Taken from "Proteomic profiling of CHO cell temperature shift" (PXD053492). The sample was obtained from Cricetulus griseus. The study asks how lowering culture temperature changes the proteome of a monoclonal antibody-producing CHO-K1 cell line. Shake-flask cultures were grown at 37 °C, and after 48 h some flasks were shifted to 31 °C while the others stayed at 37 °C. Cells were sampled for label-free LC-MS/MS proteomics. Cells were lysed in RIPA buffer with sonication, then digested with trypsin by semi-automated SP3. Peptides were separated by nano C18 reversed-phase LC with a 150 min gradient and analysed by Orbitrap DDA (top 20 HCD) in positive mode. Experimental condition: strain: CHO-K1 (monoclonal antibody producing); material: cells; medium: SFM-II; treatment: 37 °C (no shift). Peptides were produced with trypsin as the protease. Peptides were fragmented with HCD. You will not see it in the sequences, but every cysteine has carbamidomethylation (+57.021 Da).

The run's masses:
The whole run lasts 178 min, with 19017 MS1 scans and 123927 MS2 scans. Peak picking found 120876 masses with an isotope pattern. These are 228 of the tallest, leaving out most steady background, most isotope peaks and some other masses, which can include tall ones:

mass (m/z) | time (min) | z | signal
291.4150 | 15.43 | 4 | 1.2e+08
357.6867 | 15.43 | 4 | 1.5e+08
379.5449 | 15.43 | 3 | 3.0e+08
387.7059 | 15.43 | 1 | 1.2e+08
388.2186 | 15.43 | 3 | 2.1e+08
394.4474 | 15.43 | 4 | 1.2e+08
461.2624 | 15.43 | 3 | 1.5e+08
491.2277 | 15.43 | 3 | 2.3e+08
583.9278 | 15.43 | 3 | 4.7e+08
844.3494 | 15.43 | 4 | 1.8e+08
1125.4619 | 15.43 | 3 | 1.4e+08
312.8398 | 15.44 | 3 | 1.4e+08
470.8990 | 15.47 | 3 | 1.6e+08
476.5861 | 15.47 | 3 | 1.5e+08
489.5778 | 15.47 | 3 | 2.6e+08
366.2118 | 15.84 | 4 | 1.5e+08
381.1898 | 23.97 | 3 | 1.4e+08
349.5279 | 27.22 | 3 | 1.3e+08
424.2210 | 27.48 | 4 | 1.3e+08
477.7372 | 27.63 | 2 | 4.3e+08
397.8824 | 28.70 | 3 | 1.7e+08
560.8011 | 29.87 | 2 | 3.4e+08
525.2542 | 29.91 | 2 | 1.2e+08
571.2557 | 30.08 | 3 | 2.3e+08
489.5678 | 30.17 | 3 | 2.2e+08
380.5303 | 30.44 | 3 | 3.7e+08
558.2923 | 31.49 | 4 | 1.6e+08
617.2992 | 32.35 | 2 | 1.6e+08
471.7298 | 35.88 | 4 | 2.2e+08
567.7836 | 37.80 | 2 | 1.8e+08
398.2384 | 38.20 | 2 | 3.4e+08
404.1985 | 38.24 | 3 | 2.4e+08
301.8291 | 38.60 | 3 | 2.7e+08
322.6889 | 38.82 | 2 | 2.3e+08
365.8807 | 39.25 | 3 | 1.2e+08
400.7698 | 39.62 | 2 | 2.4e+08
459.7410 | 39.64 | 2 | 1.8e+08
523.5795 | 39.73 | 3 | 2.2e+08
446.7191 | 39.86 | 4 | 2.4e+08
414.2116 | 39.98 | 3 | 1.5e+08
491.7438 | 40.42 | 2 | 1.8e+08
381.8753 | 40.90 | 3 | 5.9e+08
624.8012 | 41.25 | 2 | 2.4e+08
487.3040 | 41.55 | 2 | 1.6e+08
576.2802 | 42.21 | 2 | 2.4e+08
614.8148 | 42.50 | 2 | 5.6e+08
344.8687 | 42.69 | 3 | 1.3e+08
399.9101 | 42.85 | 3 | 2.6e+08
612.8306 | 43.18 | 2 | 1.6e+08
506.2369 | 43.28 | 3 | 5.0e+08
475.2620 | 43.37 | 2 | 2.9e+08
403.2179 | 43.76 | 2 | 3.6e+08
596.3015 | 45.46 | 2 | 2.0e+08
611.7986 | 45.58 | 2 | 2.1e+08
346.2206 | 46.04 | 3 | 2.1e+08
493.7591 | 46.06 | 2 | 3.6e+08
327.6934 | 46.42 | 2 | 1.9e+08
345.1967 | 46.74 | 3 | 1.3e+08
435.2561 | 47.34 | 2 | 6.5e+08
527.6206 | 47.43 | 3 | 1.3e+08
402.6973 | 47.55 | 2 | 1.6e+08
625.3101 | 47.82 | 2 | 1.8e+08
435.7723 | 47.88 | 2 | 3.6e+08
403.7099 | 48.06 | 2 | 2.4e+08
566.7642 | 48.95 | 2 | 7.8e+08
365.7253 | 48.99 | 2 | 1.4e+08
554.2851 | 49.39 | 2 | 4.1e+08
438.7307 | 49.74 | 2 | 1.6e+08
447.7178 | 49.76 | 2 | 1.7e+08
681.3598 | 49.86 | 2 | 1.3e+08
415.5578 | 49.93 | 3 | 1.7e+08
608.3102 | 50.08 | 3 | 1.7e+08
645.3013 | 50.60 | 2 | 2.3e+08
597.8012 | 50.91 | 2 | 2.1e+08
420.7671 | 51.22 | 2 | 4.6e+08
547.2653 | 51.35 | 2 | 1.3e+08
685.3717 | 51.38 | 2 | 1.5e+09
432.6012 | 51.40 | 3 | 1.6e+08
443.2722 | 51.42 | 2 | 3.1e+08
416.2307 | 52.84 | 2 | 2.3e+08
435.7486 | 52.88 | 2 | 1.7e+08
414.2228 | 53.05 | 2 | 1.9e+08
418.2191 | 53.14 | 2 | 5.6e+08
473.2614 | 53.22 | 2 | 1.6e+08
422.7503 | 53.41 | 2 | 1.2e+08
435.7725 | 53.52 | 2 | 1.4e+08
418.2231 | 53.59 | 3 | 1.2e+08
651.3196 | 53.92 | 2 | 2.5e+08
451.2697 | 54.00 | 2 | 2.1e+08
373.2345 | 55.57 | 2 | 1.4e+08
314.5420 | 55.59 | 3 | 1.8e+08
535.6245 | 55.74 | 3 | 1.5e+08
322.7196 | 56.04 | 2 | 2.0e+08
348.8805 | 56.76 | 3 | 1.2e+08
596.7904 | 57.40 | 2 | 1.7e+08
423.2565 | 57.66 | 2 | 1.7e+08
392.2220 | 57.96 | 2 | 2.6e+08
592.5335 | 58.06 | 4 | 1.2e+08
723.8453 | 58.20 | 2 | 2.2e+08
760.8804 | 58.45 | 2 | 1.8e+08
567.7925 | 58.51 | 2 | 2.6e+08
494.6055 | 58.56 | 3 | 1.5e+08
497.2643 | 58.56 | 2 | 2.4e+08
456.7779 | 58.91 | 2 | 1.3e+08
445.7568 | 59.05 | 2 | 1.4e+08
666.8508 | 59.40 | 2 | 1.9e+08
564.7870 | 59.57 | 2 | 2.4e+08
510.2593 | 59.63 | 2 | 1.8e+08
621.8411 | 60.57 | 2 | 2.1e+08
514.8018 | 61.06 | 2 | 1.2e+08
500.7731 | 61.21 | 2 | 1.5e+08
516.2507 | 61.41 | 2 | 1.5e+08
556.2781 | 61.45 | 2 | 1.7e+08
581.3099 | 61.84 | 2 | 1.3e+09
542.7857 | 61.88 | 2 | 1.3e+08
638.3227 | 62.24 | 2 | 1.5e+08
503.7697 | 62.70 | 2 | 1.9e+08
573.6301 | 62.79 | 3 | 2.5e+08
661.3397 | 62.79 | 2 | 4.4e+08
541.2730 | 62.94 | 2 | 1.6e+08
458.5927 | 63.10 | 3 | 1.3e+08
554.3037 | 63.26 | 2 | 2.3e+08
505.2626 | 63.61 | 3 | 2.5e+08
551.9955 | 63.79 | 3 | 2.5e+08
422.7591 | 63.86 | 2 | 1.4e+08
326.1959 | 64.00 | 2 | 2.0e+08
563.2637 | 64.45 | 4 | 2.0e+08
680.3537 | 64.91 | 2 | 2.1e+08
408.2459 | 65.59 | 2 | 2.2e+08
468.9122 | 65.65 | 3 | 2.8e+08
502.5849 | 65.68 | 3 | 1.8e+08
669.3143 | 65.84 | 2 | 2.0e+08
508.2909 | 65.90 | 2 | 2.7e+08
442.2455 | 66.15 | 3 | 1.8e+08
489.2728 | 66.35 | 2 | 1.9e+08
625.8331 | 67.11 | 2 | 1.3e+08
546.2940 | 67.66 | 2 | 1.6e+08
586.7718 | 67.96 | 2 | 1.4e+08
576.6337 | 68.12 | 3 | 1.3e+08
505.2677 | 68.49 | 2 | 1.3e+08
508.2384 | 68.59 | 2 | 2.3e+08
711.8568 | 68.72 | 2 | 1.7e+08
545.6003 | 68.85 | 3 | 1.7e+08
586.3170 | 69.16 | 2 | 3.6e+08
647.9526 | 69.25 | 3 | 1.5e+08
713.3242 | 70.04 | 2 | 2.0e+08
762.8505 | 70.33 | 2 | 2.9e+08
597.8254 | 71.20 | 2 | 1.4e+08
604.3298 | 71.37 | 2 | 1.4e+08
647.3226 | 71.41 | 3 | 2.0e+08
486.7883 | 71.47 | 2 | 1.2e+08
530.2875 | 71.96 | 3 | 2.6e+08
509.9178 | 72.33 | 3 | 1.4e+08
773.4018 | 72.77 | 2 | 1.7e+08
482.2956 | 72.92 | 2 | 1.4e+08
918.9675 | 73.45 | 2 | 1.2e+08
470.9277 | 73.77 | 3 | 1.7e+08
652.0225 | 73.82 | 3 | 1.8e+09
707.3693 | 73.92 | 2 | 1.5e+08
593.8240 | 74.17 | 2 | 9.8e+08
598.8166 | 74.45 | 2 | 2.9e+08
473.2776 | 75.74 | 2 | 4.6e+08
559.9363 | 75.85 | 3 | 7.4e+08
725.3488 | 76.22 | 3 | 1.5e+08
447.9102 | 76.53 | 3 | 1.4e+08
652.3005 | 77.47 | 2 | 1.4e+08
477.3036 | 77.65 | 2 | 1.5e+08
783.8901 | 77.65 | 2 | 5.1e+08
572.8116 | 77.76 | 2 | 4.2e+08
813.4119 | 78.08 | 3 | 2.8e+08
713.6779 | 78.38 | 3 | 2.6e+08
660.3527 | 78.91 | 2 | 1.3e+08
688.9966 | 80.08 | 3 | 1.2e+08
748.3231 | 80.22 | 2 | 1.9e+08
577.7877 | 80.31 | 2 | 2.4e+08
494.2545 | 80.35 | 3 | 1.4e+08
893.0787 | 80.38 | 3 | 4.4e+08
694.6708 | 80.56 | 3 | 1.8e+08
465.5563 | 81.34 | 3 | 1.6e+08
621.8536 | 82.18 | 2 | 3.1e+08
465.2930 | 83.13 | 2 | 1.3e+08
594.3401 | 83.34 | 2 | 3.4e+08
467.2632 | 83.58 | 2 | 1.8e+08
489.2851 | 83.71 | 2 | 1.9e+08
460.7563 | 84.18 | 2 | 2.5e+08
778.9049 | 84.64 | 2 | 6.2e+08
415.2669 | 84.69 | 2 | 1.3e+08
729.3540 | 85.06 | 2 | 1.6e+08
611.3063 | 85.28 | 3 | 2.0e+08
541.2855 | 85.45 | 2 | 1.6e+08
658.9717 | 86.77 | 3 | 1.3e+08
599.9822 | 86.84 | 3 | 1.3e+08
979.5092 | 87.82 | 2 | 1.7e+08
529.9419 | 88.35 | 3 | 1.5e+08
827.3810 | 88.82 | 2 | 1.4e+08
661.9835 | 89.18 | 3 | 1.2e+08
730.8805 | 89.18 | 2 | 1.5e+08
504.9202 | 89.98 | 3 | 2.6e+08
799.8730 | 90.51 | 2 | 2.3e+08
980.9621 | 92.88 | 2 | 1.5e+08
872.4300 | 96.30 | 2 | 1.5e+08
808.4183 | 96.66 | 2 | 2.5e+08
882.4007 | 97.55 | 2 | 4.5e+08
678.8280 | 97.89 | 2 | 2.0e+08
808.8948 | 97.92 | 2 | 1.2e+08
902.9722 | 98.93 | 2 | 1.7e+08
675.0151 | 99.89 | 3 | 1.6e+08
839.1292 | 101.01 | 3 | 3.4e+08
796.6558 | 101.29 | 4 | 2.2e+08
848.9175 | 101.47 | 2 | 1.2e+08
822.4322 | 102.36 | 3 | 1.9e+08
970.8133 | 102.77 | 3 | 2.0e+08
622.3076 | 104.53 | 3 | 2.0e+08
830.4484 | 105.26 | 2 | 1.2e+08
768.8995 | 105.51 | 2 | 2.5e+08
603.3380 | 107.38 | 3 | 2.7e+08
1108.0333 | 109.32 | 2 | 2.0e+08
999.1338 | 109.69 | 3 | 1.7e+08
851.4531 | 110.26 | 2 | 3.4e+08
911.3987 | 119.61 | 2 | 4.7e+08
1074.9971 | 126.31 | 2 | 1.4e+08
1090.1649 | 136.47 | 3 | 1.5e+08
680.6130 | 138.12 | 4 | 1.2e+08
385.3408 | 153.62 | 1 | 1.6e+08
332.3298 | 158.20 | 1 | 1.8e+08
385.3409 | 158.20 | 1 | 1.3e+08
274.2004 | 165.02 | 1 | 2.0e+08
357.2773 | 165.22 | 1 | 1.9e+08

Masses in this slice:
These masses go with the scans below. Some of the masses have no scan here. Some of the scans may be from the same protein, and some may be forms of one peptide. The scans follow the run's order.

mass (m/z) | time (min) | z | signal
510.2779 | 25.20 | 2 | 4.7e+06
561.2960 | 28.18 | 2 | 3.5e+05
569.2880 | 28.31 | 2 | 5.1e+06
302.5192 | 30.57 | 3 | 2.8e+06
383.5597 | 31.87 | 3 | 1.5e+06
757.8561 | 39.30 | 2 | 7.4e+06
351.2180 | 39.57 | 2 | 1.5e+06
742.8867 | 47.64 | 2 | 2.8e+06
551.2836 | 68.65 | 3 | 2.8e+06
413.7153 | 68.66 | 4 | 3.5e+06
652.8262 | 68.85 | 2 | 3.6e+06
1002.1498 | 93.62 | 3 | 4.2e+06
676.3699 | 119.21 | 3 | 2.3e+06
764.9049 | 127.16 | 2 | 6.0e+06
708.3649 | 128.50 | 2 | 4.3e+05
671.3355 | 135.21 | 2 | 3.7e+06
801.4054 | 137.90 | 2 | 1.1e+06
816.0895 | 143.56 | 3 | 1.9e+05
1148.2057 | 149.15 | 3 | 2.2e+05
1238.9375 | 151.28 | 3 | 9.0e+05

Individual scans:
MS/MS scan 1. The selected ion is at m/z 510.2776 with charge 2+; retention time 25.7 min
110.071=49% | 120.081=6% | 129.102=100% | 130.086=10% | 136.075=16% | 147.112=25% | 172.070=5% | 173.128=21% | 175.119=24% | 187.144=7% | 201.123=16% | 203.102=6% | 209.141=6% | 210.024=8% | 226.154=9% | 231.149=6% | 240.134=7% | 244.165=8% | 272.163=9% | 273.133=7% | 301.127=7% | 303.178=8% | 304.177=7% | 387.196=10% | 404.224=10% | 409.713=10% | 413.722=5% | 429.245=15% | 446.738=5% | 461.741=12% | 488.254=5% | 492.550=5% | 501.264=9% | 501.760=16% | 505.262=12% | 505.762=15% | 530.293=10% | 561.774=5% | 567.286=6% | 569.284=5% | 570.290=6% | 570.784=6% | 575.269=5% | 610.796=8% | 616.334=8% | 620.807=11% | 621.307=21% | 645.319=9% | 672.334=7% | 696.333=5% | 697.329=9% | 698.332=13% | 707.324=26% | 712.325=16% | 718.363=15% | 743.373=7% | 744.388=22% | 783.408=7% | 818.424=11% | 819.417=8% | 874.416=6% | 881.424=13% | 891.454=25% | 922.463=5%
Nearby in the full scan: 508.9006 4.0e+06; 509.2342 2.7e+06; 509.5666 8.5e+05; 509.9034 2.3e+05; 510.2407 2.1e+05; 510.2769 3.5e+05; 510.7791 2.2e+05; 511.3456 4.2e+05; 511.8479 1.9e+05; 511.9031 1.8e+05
Ions assigned:
  147.112 y1
  429.245 y4
  530.293 y5
  645.319 y6
  744.388 y7
  891.454 y8
  129.102 y1-H2O
  130.086 y1-NH3
  120.081 F immonium
Peptide: KFVDTPGQK - 0.99
Source protein: Lupus La protein homolog (Ssb, G3GU92)
Another precursor seems to contribute: NGDTESPKEYTAGR [z=3] - b2 172.070, y1 175.119, y3 303.178, y4 404.224, y5 567.286, y6 696.333

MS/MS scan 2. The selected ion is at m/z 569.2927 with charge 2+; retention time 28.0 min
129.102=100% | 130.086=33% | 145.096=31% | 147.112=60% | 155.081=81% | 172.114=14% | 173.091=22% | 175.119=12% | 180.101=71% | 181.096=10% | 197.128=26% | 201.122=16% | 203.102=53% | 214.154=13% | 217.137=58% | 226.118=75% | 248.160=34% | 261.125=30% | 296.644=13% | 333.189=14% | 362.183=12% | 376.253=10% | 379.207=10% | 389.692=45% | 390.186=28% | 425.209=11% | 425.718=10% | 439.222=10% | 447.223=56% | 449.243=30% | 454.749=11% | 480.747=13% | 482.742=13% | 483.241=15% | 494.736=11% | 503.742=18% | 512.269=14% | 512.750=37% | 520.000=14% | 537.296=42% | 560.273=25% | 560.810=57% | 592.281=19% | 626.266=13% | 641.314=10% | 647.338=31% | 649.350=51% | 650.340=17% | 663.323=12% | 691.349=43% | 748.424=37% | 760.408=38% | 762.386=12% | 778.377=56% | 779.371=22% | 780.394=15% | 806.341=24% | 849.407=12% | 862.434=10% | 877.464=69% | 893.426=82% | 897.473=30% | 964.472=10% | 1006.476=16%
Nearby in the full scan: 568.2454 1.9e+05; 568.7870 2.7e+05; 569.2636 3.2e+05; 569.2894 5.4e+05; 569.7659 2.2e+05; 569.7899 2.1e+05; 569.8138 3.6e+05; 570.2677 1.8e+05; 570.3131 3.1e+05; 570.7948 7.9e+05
Ions assigned:
  147.112 y1
  248.160 y2
  376.253 y3
  649.350 y6
  748.424 y7
  877.464 y8
  512.750 y9 2+
  261.125 b2
  129.102 y1-H2O
  130.086 y1-NH3
  1006.476 y9-H2O
  503.742 y9-H2O 2+
  197.128 b2-CH4SO
  512.269 b5-CH4SO
  537.296 precursor-CH4SO 2+
Peptide: LM[Oxidation]EVSADKTK - 0.99
Source protein: Lupus La protein homolog (Ssb, G3GU92)

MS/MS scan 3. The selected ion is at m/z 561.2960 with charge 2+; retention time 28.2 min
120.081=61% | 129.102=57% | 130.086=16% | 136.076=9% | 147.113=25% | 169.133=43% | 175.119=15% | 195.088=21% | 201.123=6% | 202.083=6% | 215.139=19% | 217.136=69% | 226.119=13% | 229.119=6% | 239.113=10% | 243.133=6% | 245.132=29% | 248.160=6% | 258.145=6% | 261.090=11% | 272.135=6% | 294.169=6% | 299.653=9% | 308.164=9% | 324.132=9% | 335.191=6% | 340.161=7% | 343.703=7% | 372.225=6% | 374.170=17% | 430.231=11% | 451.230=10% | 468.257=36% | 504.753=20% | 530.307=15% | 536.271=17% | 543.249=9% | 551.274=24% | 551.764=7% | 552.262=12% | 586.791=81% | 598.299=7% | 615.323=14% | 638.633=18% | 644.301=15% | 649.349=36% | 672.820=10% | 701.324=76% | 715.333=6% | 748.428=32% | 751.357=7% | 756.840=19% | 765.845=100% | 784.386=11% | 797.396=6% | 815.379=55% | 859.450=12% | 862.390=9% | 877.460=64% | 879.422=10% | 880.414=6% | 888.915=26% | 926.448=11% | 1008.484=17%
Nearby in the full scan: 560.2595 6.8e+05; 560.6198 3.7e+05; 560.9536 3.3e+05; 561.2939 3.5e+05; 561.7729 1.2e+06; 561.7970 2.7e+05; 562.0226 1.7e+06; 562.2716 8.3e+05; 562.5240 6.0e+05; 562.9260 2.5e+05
Relative to scan 2, this peptide measures about 15.99 Da lighter. The peaks in common include that scan's y1, y2, y6, y7 and y8. Shifted by that mass, divided by the ion's charge: scan 2's b2 to 245.132, y9 2+ to 504.753.
Ions assigned:
  147.113 y1
  248.160 y2
  649.349 y6
  748.428 y7
  877.460 y8
  504.753 y9 2+
  245.132 b2
  374.170 b3
  129.102 y1-H2O
  130.086 y1-NH3
  859.450 y8-H2O
  430.231 y8-H2O 2+
  217.136 a2
  258.145 internal VSA
Peptide: LMEVSADKTK - 0.99
Source protein: Lupus La protein homolog (Ssb, G3GU92)

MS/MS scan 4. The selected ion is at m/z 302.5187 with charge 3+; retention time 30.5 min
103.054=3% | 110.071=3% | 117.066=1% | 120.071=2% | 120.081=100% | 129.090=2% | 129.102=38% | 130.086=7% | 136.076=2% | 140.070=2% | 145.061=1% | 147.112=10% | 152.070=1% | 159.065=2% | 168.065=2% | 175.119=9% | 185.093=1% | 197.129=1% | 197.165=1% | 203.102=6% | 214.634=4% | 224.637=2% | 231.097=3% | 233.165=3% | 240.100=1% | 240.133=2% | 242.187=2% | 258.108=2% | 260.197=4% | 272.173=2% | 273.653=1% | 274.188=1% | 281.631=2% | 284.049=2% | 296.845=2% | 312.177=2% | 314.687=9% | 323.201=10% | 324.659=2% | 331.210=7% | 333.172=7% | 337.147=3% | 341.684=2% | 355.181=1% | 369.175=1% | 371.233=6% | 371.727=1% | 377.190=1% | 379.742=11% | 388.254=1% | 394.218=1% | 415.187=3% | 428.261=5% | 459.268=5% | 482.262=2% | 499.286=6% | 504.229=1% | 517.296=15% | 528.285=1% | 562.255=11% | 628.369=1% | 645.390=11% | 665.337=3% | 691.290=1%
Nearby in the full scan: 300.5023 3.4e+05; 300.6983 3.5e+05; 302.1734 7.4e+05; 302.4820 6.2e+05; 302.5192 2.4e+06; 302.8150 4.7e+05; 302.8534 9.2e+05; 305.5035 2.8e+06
Ions assigned:
  147.112 y1
  260.197 y2
  388.254 y3
  517.296 y4
  645.390 y5
  323.201 y5 2+
  379.742 y6 2+
  129.102 y1-H2O
  130.086 y1-NH3
  242.187 y2-H2O
  371.233 y3-NH3
  499.286 y4-H2O
  628.369 y5-NH3
  314.687 y5-NH3 2+
  233.165 a2
  296.845 precursor-NH3 3+
  258.108 internal EQ
  120.081 F immonium
Peptide: FLKEQIK - 0.99
Source protein: Lupus La protein homolog (Ssb, G3GU92)
Another precursor seems to contribute: KGHAVGDIPGVR [z=4] - y1 175.119, y2 274.188, y3 331.210, b4 394.218, y4 428.261, b7 665.337

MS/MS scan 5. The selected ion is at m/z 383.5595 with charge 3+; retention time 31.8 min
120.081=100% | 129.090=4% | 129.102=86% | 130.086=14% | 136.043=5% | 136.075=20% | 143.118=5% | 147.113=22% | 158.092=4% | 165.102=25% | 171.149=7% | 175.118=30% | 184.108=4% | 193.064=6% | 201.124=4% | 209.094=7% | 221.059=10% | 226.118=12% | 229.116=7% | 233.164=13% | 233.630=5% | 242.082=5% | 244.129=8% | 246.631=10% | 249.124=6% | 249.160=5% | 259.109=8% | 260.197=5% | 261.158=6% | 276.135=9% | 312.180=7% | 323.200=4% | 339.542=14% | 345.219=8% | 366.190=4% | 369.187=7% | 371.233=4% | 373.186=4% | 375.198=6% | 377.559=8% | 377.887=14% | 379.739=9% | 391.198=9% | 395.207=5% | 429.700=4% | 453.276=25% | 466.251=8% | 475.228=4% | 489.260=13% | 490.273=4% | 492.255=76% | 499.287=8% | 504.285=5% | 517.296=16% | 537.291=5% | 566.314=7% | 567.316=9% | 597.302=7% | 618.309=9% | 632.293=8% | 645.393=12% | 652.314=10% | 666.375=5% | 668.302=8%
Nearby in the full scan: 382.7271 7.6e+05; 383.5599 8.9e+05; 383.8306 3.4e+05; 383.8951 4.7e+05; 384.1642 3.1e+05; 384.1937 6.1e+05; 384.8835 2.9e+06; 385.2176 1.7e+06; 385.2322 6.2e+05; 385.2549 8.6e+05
Against scan 4, the neutral mass is about 243.12 Da heavier. Recurring here: that scan's y1, y2, y4, y5, y5 2+ and y6 2+.
Ions assigned:
  147.113 y1
  260.197 y2
  517.296 y4
  645.393 y5
  323.200 y5 2+
  379.739 y6 2+
  453.276 y7 2+
  345.219 y8 3+
  244.129 b2
  391.198 b3
  504.285 b4
  129.102 y1-H2O
  130.086 y1-NH3
  371.233 y3-NH3
  499.287 y4-H2O
  226.118 b2-H2O
  373.186 b3-H2O
  377.559 precursor-H2O 3+
  377.887 precursor-NH3 3+
  120.081 F immonium
Peptide: DKFLKEQIK - 0.99
Source protein: Lupus La protein homolog (Ssb, G3GU92)

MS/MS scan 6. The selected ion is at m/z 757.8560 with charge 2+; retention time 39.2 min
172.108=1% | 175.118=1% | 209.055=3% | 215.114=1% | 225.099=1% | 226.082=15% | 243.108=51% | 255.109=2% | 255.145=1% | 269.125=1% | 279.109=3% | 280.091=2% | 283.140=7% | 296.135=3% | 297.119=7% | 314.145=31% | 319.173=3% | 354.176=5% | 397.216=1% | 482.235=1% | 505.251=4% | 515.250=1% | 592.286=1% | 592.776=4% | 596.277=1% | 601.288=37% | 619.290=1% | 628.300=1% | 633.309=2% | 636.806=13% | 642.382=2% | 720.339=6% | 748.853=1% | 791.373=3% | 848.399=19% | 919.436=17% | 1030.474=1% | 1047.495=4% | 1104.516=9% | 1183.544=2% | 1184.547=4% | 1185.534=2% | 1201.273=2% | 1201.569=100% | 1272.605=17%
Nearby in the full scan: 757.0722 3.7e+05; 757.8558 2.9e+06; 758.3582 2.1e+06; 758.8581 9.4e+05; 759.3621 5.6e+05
Ions assigned:
  175.118 y1
  319.173 y3
  505.251 y4
  633.309 y5
  720.339 y6
  791.373 y7
  848.399 y8
  919.436 y9
  1047.495 y10
  1104.516 y11
  1201.569 y12
  601.288 y12 2+
  1272.605 y13
  636.806 y13 2+
  243.108 b2
  314.145 b3
  596.277 b6
  1030.474 y10-NH3
  515.250 y10-H2O 2+
  1184.547 y12-NH3
  592.286 y12-H2O 2+
  592.776 y12-NH3 2+
  225.099 b2-H2O
  226.082 b2-NH3
  296.135 b3-H2O
  297.119 b3-NH3
  215.114 a2
  748.853 precursor-H2O 2+
  283.140 internal PGQ
  354.176 internal QAPG
  482.235 internal PGQAGA
Peptide: NQAPGQAGASQWGSR - 0.99
Source protein: DAZ-associated protein 1 (Dazap1, A0A9J7JTH2)

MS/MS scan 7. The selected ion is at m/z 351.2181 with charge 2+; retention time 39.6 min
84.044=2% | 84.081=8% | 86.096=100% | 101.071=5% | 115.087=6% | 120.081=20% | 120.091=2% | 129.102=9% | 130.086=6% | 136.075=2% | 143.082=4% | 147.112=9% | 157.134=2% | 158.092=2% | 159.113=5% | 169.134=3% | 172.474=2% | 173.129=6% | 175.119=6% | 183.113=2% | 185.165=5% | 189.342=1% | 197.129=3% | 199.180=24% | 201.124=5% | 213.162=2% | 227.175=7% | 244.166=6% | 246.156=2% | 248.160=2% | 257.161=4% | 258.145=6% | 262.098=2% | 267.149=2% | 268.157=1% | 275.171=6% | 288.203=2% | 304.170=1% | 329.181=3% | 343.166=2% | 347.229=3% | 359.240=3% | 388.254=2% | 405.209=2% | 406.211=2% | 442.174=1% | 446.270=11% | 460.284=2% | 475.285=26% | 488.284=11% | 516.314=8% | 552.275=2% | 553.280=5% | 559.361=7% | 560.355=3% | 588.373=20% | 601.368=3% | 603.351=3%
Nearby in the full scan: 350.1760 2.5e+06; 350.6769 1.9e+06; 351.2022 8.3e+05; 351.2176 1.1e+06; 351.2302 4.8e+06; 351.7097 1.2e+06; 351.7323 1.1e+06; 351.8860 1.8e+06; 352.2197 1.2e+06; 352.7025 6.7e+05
Ions assigned:
  175.119 y1
  246.156 y2
  359.240 y3
  460.284 y4
  559.361 y5
  143.082 b2
  158.092 y1-NH3
  115.087 a2
  86.096 L/I immonium
Peptide: AAVTLAR - 0.80
Source protein: Protein inscuteable homolog (LOC113830639, A0A9J7FVB3), if the peptide is right

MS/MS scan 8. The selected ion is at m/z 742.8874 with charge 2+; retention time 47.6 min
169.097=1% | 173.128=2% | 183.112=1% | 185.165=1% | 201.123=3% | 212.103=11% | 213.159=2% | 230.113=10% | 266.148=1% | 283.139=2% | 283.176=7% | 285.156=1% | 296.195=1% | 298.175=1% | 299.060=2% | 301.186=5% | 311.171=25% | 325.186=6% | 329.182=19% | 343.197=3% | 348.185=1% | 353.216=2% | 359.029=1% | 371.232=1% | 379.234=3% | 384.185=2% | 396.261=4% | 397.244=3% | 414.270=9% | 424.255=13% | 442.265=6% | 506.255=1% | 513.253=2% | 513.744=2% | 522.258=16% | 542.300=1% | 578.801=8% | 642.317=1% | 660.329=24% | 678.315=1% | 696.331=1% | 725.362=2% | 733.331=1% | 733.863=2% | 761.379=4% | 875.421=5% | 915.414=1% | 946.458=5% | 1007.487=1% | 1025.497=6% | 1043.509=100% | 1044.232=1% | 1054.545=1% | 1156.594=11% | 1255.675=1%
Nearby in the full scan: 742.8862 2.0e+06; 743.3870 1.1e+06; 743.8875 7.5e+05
Ions assigned:
  348.185 y4
  506.255 y6
  660.329 y8
  761.379 y9
  875.421 y10
  946.458 y11
  1043.509 y12
  522.258 y12 2+
  1156.594 y13
  578.801 y13 2+
  230.113 b3
  329.182 b4
  442.265 b5
  642.317 y8-H2O
  1025.497 y12-H2O
  513.253 y12-H2O 2+
  513.744 y12-NH3 2+
  212.103 b3-H2O
  311.171 b4-H2O
  424.255 b5-H2O
  301.186 a4
  414.270 a5
  169.097 internal PA
  173.128 internal TV-CO
  183.112 internal TV-H2O
  185.165 internal VL-CO
  201.123 internal TV
  213.159 internal VL
  283.139 internal PAN
  384.185 internal PANT
Peptide: GATVLPANTPGSAGSGK - 0.99
Source protein: Oxysterol-binding protein (A0A8C2QMY1)

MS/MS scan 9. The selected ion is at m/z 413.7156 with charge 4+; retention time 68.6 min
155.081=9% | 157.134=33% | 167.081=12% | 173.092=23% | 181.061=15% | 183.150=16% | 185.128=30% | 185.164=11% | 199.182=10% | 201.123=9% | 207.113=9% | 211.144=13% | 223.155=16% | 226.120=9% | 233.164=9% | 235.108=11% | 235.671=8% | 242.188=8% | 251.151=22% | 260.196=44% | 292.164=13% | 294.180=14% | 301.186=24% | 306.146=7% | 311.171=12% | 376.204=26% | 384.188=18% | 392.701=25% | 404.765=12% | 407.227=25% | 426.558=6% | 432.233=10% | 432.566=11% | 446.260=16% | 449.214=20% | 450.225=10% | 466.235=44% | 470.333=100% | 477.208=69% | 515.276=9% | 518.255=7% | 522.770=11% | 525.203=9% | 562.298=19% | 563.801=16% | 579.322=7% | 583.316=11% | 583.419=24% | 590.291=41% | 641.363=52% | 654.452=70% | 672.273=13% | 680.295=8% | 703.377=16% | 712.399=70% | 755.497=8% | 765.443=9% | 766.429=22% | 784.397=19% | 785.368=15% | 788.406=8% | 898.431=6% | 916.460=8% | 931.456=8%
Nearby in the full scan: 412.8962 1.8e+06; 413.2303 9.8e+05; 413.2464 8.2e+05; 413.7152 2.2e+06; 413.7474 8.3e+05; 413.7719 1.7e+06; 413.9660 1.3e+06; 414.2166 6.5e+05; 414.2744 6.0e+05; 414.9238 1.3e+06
Ions assigned:
  260.196 y2
  446.260 y4
  583.316 y5
  292.164 y5 2+
  784.397 y7
  392.701 y7 2+
  931.456 y8
  466.235 y8 2+
  522.770 y9 2+
  579.322 y10 2+
  432.233 y11 3+
  384.188 y7-NH3 2+
  477.208 b4-H2O
  590.291 b5-H2O
  703.377 b6-H2O
  432.566 y11 3+ isotope
Peptide: EDLHILFSNHGEIK - 0.99
Source protein: Lupus La protein homolog (Ssb, G3GU92)
Another precursor seems to contribute: ATALPLLK [z=2] - b2 173.092, y4 470.333, y5 583.419, y6 654.452, y7 755.497

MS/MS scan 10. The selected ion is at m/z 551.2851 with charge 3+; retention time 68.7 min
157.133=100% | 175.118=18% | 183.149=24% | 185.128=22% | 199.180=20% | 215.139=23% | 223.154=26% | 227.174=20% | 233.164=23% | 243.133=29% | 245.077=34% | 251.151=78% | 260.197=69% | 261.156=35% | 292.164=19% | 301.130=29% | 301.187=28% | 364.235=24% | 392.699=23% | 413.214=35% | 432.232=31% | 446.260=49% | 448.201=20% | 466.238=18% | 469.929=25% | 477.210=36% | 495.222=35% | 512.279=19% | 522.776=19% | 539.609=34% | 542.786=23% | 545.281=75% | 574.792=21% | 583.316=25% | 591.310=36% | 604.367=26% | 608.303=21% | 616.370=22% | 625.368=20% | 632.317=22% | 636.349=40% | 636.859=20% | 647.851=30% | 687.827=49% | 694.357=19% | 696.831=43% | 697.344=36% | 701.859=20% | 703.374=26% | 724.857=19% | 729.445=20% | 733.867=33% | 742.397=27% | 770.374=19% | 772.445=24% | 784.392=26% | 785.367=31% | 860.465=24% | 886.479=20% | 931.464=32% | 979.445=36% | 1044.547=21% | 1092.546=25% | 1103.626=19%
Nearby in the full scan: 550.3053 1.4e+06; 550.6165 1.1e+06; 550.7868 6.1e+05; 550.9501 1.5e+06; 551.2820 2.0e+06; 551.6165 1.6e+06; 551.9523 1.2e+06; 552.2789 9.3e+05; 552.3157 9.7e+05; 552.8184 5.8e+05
The same neutral mass as scan 9, at another charge and at about the same time. Recurring here: that scan's y5, y5 2+, y7, y7 2+, y8, y8 2+, y9 2+ and y11 3+.
Ions assigned:
  260.197 y2
  446.260 y4
  583.316 y5
  292.164 y5 2+
  784.392 y7
  392.699 y7 2+
  931.464 y8
  466.238 y8 2+
  1044.547 y9
  522.776 y9 2+
  647.851 y11 2+
  432.232 y11 3+
  469.929 y12 3+
  245.077 b2
  495.222 b4
  608.303 b5
  632.317 b11 2+
  696.831 b12 2+
  477.210 b4-H2O
  703.374 b6-H2O
  687.827 b12-H2O 2+
  545.281 precursor-H2O 3+
  364.235 internal LHI
Peptide: EDLHILFSNHGEIK - 0.99
Source protein: Lupus La protein homolog (Ssb, G3GU92)

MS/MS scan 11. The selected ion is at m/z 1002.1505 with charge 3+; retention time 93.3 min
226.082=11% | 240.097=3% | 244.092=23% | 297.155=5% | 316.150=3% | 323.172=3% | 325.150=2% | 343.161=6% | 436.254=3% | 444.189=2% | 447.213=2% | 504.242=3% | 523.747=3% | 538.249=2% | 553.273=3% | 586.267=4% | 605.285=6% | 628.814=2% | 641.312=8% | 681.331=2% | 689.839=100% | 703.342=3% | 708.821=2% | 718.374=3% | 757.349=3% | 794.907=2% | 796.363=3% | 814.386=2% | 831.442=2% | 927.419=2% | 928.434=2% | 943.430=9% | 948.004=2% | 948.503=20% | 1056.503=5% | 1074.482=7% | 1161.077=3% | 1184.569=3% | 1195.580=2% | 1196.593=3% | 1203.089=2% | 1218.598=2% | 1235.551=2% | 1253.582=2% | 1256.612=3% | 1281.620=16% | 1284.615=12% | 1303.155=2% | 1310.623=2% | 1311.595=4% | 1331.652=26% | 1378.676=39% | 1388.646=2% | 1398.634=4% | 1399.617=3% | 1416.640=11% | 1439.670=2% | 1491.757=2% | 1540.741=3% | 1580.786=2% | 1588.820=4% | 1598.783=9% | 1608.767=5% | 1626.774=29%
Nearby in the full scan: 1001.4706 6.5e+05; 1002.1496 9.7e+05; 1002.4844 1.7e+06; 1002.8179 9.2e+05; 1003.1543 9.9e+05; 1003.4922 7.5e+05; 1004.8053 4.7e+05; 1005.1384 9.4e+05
Ions assigned:
  553.273 y4
  796.363 y6
  943.430 y7
  1056.503 y8
  1184.569 y9
  1281.620 y10
  641.312 y10 2+
  1378.676 y11
  689.839 y11 2+
  1491.757 y12
  1588.820 y13
  794.907 y13 2+
  1161.077 y20 2+
  1218.598 y21 2+
  1331.652 y23 2+
  244.092 b2
  343.161 b3
  927.419 b8
  1253.582 b12
  1416.640 b13
  708.821 b13 2+
  757.349 b14 2+
  1626.774 b15
  681.331 y11-NH3 2+
  226.082 b2-H2O
  325.150 b3-H2O
  1235.551 b12-H2O
  1398.634 b13-H2O
  1399.617 b13-NH3
  1608.767 b15-H2O
  1388.646 a13
  1598.783 a15
  323.172 internal PPQ
  436.254 internal LPPQ
Peptide: ENVPEDSRPATGYPLPPQIFNESQYR - 0.99
Source protein: SH3 domain-binding glutamic acid-rich-like protein 1 (H671_xg20330, A0A061I0I3)
Another precursor seems to contribute: TVDFTQDSNYLLTGGQDK [z=2] - b3 316.150, y5 504.242, y6 605.285, y7 718.374, y12 1310.623

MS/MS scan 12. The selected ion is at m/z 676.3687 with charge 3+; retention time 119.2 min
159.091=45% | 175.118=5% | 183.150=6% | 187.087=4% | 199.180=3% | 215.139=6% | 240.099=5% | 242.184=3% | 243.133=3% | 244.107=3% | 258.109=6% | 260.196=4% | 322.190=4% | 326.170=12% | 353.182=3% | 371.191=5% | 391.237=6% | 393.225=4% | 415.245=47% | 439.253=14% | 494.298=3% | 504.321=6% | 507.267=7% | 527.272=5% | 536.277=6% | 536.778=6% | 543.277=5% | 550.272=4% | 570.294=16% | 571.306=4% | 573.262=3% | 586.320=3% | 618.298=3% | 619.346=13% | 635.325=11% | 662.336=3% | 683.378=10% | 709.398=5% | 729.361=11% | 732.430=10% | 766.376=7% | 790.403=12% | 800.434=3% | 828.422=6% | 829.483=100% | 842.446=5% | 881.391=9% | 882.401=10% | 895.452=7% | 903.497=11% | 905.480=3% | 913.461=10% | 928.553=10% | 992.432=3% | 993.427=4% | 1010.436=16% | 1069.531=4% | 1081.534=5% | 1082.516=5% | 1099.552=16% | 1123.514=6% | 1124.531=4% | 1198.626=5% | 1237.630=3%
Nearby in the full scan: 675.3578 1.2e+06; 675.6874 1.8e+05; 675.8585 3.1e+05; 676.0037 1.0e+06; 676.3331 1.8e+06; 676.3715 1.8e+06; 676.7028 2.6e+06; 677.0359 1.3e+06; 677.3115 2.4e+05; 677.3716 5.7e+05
Ions assigned:
  260.196 y2
  391.237 y3
  504.321 y4
  619.346 y5
  732.430 y6
  829.483 y7
  415.245 y7 2+
  928.553 y8
  258.109 b2
  371.191 b3
  913.461 b8
  1099.552 b9
  550.272 b9 2+
  240.099 b2-H2O
  353.182 b3-H2O
  895.452 b8-H2O
  1081.534 b9-H2O
  1082.516 b9-NH3
  244.107 internal GW
  326.170 internal PLD
  439.253 internal PLDI
  570.294 internal PLDIM
  683.378 internal PLDIMI
  159.091 W immonium
Peptide: EQIKLDEGWVPLDIMIK - 0.99
Source protein: Lupus La protein homolog (Ssb, G3GU92)
Another precursor seems to contribute: IKADYAQLLEDMQNAFR [z=3] - y1 175.118, b2 242.184, y3 393.225, y4 507.267, y5 635.325, b7 790.403, y7 881.391, b8 903.497, y8 1010.436, y9 1123.514

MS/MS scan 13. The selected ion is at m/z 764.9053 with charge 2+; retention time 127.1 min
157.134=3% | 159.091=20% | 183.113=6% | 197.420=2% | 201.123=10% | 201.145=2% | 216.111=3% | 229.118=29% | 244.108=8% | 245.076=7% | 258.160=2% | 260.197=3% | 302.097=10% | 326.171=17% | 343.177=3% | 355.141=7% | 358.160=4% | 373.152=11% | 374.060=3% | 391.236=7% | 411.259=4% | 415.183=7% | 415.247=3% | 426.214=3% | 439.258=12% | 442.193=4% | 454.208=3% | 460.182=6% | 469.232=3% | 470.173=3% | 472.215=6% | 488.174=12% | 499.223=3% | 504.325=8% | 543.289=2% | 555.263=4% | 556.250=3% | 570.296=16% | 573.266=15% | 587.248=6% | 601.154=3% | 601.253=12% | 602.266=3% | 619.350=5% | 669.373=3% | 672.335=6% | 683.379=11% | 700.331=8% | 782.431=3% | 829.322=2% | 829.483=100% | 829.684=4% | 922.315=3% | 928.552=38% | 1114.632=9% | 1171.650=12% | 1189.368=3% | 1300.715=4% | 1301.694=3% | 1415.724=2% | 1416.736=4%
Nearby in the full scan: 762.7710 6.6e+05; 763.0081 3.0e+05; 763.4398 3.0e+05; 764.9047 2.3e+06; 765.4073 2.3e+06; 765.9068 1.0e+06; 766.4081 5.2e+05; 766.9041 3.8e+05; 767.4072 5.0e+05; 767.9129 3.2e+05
Compared with scan 12, the neutral mass is about 498.29 Da lighter. Shared peaks include scan 12's y2, y3, y4, y5, y7, y7 2+ and y8. Moved by the same mass: scan 12's b8 to 415.183 (b4 here), b9 to 601.253 (b5 here).
Ions assigned:
  260.197 y2
  391.236 y3
  504.325 y4
  619.350 y5
  829.483 y7
  415.247 y7 2+
  928.552 y8
  1114.632 y9
  1171.650 y10
  1415.724 y12
  229.118 b2
  358.160 b3
  415.183 b4
  601.253 b5
  700.331 b6
  201.123 a2
  573.266 a5
  672.335 a6
  216.111 internal GW-CO
  244.108 internal GW
  245.076 internal DE
  302.097 internal DEG
  326.171 internal PLD
  343.177 internal GWV
  355.141 internal EGW-H2O
  373.152 internal EGW
  439.258 internal PLDI
  472.215 internal EGWV
  488.174 internal DEGW
  570.296 internal PLDIM
  683.379 internal PLDIMI
  159.091 W immonium
  1416.736 y12 isotope
Peptide: LDEGWVPLDIMIK - 0.99
Source protein: Lupus La protein homolog (Ssb, G3GU92)

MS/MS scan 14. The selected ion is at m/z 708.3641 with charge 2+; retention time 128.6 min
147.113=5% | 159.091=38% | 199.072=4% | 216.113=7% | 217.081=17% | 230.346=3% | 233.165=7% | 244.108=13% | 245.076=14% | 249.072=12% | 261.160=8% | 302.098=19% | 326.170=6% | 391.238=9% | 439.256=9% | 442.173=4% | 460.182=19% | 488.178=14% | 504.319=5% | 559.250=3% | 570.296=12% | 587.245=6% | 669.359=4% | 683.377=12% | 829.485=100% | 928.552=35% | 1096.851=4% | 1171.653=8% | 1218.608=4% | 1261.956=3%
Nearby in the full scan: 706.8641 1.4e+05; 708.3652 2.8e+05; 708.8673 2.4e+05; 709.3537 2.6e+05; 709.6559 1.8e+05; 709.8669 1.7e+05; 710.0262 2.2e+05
Against scan 13, this peptide measures about 113.08 Da lighter. The peaks in common include that scan's y3, y4, y7, y8 and y10. Moved by the same mass: that scan's b3 to 245.076 (b2 here), b4 to 302.098 (b3 here), b5 to 488.178 (b4 here), b6 to 587.245 (b5 here), y2 to 147.113 (y1 here).
Ions assigned:
  147.113 y1
  391.238 y3
  504.319 y4
  829.485 y7
  928.552 y8
  1171.653 y10
  245.076 b2
  302.098 b3
  488.178 b4
  587.245 b5
  217.081 a2
  460.182 a4
  559.250 a5
  216.113 internal GW-CO
  244.108 internal GW
  326.170 internal PLD
  439.256 internal PLDI
  570.296 internal PLDIM
  683.377 internal PLDIMI
  159.091 W immonium
Peptide: DEGWVPLDIMIK - 0.99
Source protein: Lupus La protein homolog (Ssb, G3GU92)

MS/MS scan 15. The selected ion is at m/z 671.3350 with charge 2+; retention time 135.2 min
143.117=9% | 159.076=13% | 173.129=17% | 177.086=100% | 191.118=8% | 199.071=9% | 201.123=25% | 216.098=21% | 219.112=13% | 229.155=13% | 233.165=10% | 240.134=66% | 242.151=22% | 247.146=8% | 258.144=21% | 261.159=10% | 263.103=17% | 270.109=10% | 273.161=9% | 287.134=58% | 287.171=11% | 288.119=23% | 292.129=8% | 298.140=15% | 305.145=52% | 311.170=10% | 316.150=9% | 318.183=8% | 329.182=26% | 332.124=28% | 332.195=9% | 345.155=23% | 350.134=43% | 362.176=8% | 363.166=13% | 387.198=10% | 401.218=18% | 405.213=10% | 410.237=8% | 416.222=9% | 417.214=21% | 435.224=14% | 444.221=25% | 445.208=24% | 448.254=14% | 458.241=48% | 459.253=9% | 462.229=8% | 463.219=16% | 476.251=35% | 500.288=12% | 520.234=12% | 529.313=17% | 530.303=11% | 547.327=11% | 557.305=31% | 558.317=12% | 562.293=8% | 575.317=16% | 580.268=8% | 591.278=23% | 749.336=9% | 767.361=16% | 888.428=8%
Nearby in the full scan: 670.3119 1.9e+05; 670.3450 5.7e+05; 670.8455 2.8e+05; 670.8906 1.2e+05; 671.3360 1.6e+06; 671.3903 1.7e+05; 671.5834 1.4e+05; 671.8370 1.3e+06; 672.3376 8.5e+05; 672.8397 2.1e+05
Ions assigned:
  177.086 y2
  305.145 y3
  767.361 y7
  258.144 b3
  405.213 b4
  476.251 b5
  575.317 b6
  159.076 y2-H2O
  287.134 y3-H2O
  288.119 y3-NH3
  240.134 b3-H2O
  387.198 b4-H2O
  458.241 b5-H2O
  557.305 b6-H2O
  448.254 a5
  547.327 a6
  173.129 internal SI-CO
  191.118 internal FA-CO
  201.123 internal SI
  216.098 internal QS
  219.112 internal FA
  233.165 internal IF-CO
  242.151 internal IQ
  261.159 internal IF
  263.103 internal FD
  298.140 internal DSI-H2O
  311.170 internal SIQ-H2O
  316.150 internal DSI
  318.183 internal FAV
  329.182 internal SIQ
  332.124 internal FDS-H2O
  332.195 internal IFA
  350.134 internal FDS
  463.219 internal FDSI
Peptide: GSIFAVFDSIQSA - 0.99
Source protein: Lupus La protein homolog (Ssb, G3GU92)

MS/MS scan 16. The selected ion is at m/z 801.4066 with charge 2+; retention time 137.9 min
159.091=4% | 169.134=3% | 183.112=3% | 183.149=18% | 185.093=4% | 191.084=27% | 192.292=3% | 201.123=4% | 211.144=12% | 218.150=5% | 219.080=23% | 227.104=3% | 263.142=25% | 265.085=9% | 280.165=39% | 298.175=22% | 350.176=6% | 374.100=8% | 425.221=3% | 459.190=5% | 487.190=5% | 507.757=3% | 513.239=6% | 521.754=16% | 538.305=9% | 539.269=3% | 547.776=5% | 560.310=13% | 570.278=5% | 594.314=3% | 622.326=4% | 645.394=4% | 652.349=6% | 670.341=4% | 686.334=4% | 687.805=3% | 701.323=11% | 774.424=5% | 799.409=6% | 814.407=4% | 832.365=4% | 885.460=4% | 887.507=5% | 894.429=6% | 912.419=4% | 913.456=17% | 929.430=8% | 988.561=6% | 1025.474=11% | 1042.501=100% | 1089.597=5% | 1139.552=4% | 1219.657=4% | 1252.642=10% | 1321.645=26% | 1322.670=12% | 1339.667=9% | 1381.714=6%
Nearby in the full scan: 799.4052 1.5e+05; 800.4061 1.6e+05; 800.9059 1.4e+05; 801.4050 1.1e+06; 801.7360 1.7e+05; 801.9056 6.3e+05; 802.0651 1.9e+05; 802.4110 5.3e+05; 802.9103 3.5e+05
Ions assigned:
  263.142 y2
  350.176 y3
  560.310 y5
  211.144 b2
  538.305 b5
  652.349 b6
  799.409 b7
  913.456 b8
  1042.501 b9
  1139.552 b10
  1252.642 b11
  1339.667 b12
  1025.474 b9-NH3
  1321.645 b12-H2O
  183.149 a2
  885.460 a8
  183.112 internal LS-H2O
  191.084 internal SM-CO
  201.123 internal LS
  219.080 internal SM
  227.104 internal EP
  280.165 internal PLS-H2O
  298.175 internal PLS
  425.221 internal PMPV
  686.334 internal PMPVNF
  701.323 internal PVNFNE
Peptide: IPMPVNFNEPLSML - 0.98
Source protein: Oxysterol-binding protein (A0A8C2QMY1)

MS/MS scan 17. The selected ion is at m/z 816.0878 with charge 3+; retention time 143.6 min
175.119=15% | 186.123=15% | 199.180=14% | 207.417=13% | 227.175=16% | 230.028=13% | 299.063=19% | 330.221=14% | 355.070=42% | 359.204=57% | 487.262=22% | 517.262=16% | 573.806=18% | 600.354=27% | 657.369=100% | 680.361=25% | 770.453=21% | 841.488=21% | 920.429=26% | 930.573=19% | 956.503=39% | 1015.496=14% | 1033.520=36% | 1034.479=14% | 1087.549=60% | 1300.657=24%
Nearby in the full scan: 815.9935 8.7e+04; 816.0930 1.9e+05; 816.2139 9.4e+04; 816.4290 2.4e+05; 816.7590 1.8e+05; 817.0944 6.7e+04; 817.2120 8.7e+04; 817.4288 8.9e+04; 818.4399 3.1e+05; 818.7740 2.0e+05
Ions assigned:
  175.119 y1
  359.204 y3
  487.262 y4
  657.369 y6
  770.453 y7
  841.488 y8
  1087.549 y10
  1300.657 y12
  920.429 b8
  1033.520 b9
  199.180 internal LI-CO
  227.175 internal LI
Peptide: QLATDIDYLINVMDALGLQPSR - 0.99
Source protein: Conserved oligomeric Golgi complex subunit 7 (Cog7, A0A8C2N0L6)

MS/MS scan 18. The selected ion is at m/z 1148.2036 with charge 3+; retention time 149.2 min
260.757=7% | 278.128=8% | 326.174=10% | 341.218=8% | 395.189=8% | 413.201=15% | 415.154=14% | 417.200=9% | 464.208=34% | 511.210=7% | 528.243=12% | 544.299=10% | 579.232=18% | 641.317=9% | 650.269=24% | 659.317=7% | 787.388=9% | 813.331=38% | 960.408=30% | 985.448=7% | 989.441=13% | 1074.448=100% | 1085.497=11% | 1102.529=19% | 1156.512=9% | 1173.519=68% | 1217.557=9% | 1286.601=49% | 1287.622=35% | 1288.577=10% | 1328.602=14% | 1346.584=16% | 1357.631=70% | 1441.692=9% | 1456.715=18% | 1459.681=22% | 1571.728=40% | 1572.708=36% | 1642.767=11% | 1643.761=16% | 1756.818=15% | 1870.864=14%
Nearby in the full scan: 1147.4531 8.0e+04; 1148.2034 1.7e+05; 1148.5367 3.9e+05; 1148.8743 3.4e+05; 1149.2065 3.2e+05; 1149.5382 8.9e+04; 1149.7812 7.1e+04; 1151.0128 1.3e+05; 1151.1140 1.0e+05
Ions assigned: none
Peptide: unassigned

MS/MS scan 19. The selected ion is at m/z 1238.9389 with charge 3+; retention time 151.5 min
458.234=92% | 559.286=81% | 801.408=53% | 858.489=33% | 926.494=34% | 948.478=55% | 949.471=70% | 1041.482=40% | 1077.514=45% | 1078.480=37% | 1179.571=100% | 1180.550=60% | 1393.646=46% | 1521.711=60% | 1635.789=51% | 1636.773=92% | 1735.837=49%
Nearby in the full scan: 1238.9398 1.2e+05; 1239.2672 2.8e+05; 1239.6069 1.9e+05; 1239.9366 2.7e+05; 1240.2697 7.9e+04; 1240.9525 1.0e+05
Ions assigned: none
Peptide: unidentified

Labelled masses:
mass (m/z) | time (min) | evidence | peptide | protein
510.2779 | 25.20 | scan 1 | KFVDTPGQK | Ssb
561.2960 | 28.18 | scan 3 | LMEVSADKTK | Ssb
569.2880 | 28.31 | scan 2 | LM[Oxidation]EVSADKTK | Ssb
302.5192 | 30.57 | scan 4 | FLKEQIK | Ssb
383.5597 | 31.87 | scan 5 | DKFLKEQIK | Ssb
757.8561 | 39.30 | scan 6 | NQAPGQAGASQWGSR | Dazap1
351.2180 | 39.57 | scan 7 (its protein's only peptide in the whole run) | AAVTLAR (uncertain) | Protein inscuteable homolog (A0A9J7FVB3), if the peptide is right (rests on one peptide)
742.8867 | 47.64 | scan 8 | GATVLPANTPGSAGSGK | Oxysterol-binding protein (A0A8C2QMY1)
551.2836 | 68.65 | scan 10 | EDLHILFSNHGEIK | Ssb
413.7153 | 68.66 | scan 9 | EDLHILFSNHGEIK | Ssb
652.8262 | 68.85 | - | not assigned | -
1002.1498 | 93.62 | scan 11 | ENVPEDSRPATGYPLPPQIFNESQYR | SH3 domain-binding glutamic acid-rich-like protein 1 (A0A061I0I3)
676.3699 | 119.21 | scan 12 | EQIKLDEGWVPLDIMIK | Ssb
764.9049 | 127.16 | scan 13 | LDEGWVPLDIMIK | Ssb
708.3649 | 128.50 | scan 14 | DEGWVPLDIMIK | Ssb
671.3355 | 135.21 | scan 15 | GSIFAVFDSIQSA | Ssb
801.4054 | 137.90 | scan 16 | IPMPVNFNEPLSML | Oxysterol-binding protein (A0A8C2QMY1)
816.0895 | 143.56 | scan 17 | QLATDIDYLINVMDALGLQPSR | Cog7
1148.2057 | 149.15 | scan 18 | not assigned | -
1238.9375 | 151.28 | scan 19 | not assigned | -

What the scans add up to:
- Scans 1, 2, 3, 4, 5, 9, 10, 12, 13, 14 and 15: 9 peptides of Lupus La protein homolog (Ssb, G3GU92). These scans cover residues 33-54, 79-88, 152-164, 166-174 and 246-259 of its 407 residues.
- Scans 8 and 16: 2 peptides of Oxysterol-binding protein (A0A8C2QMY1). These scans cover residues 322-338 and 432-445 of its 805 residues.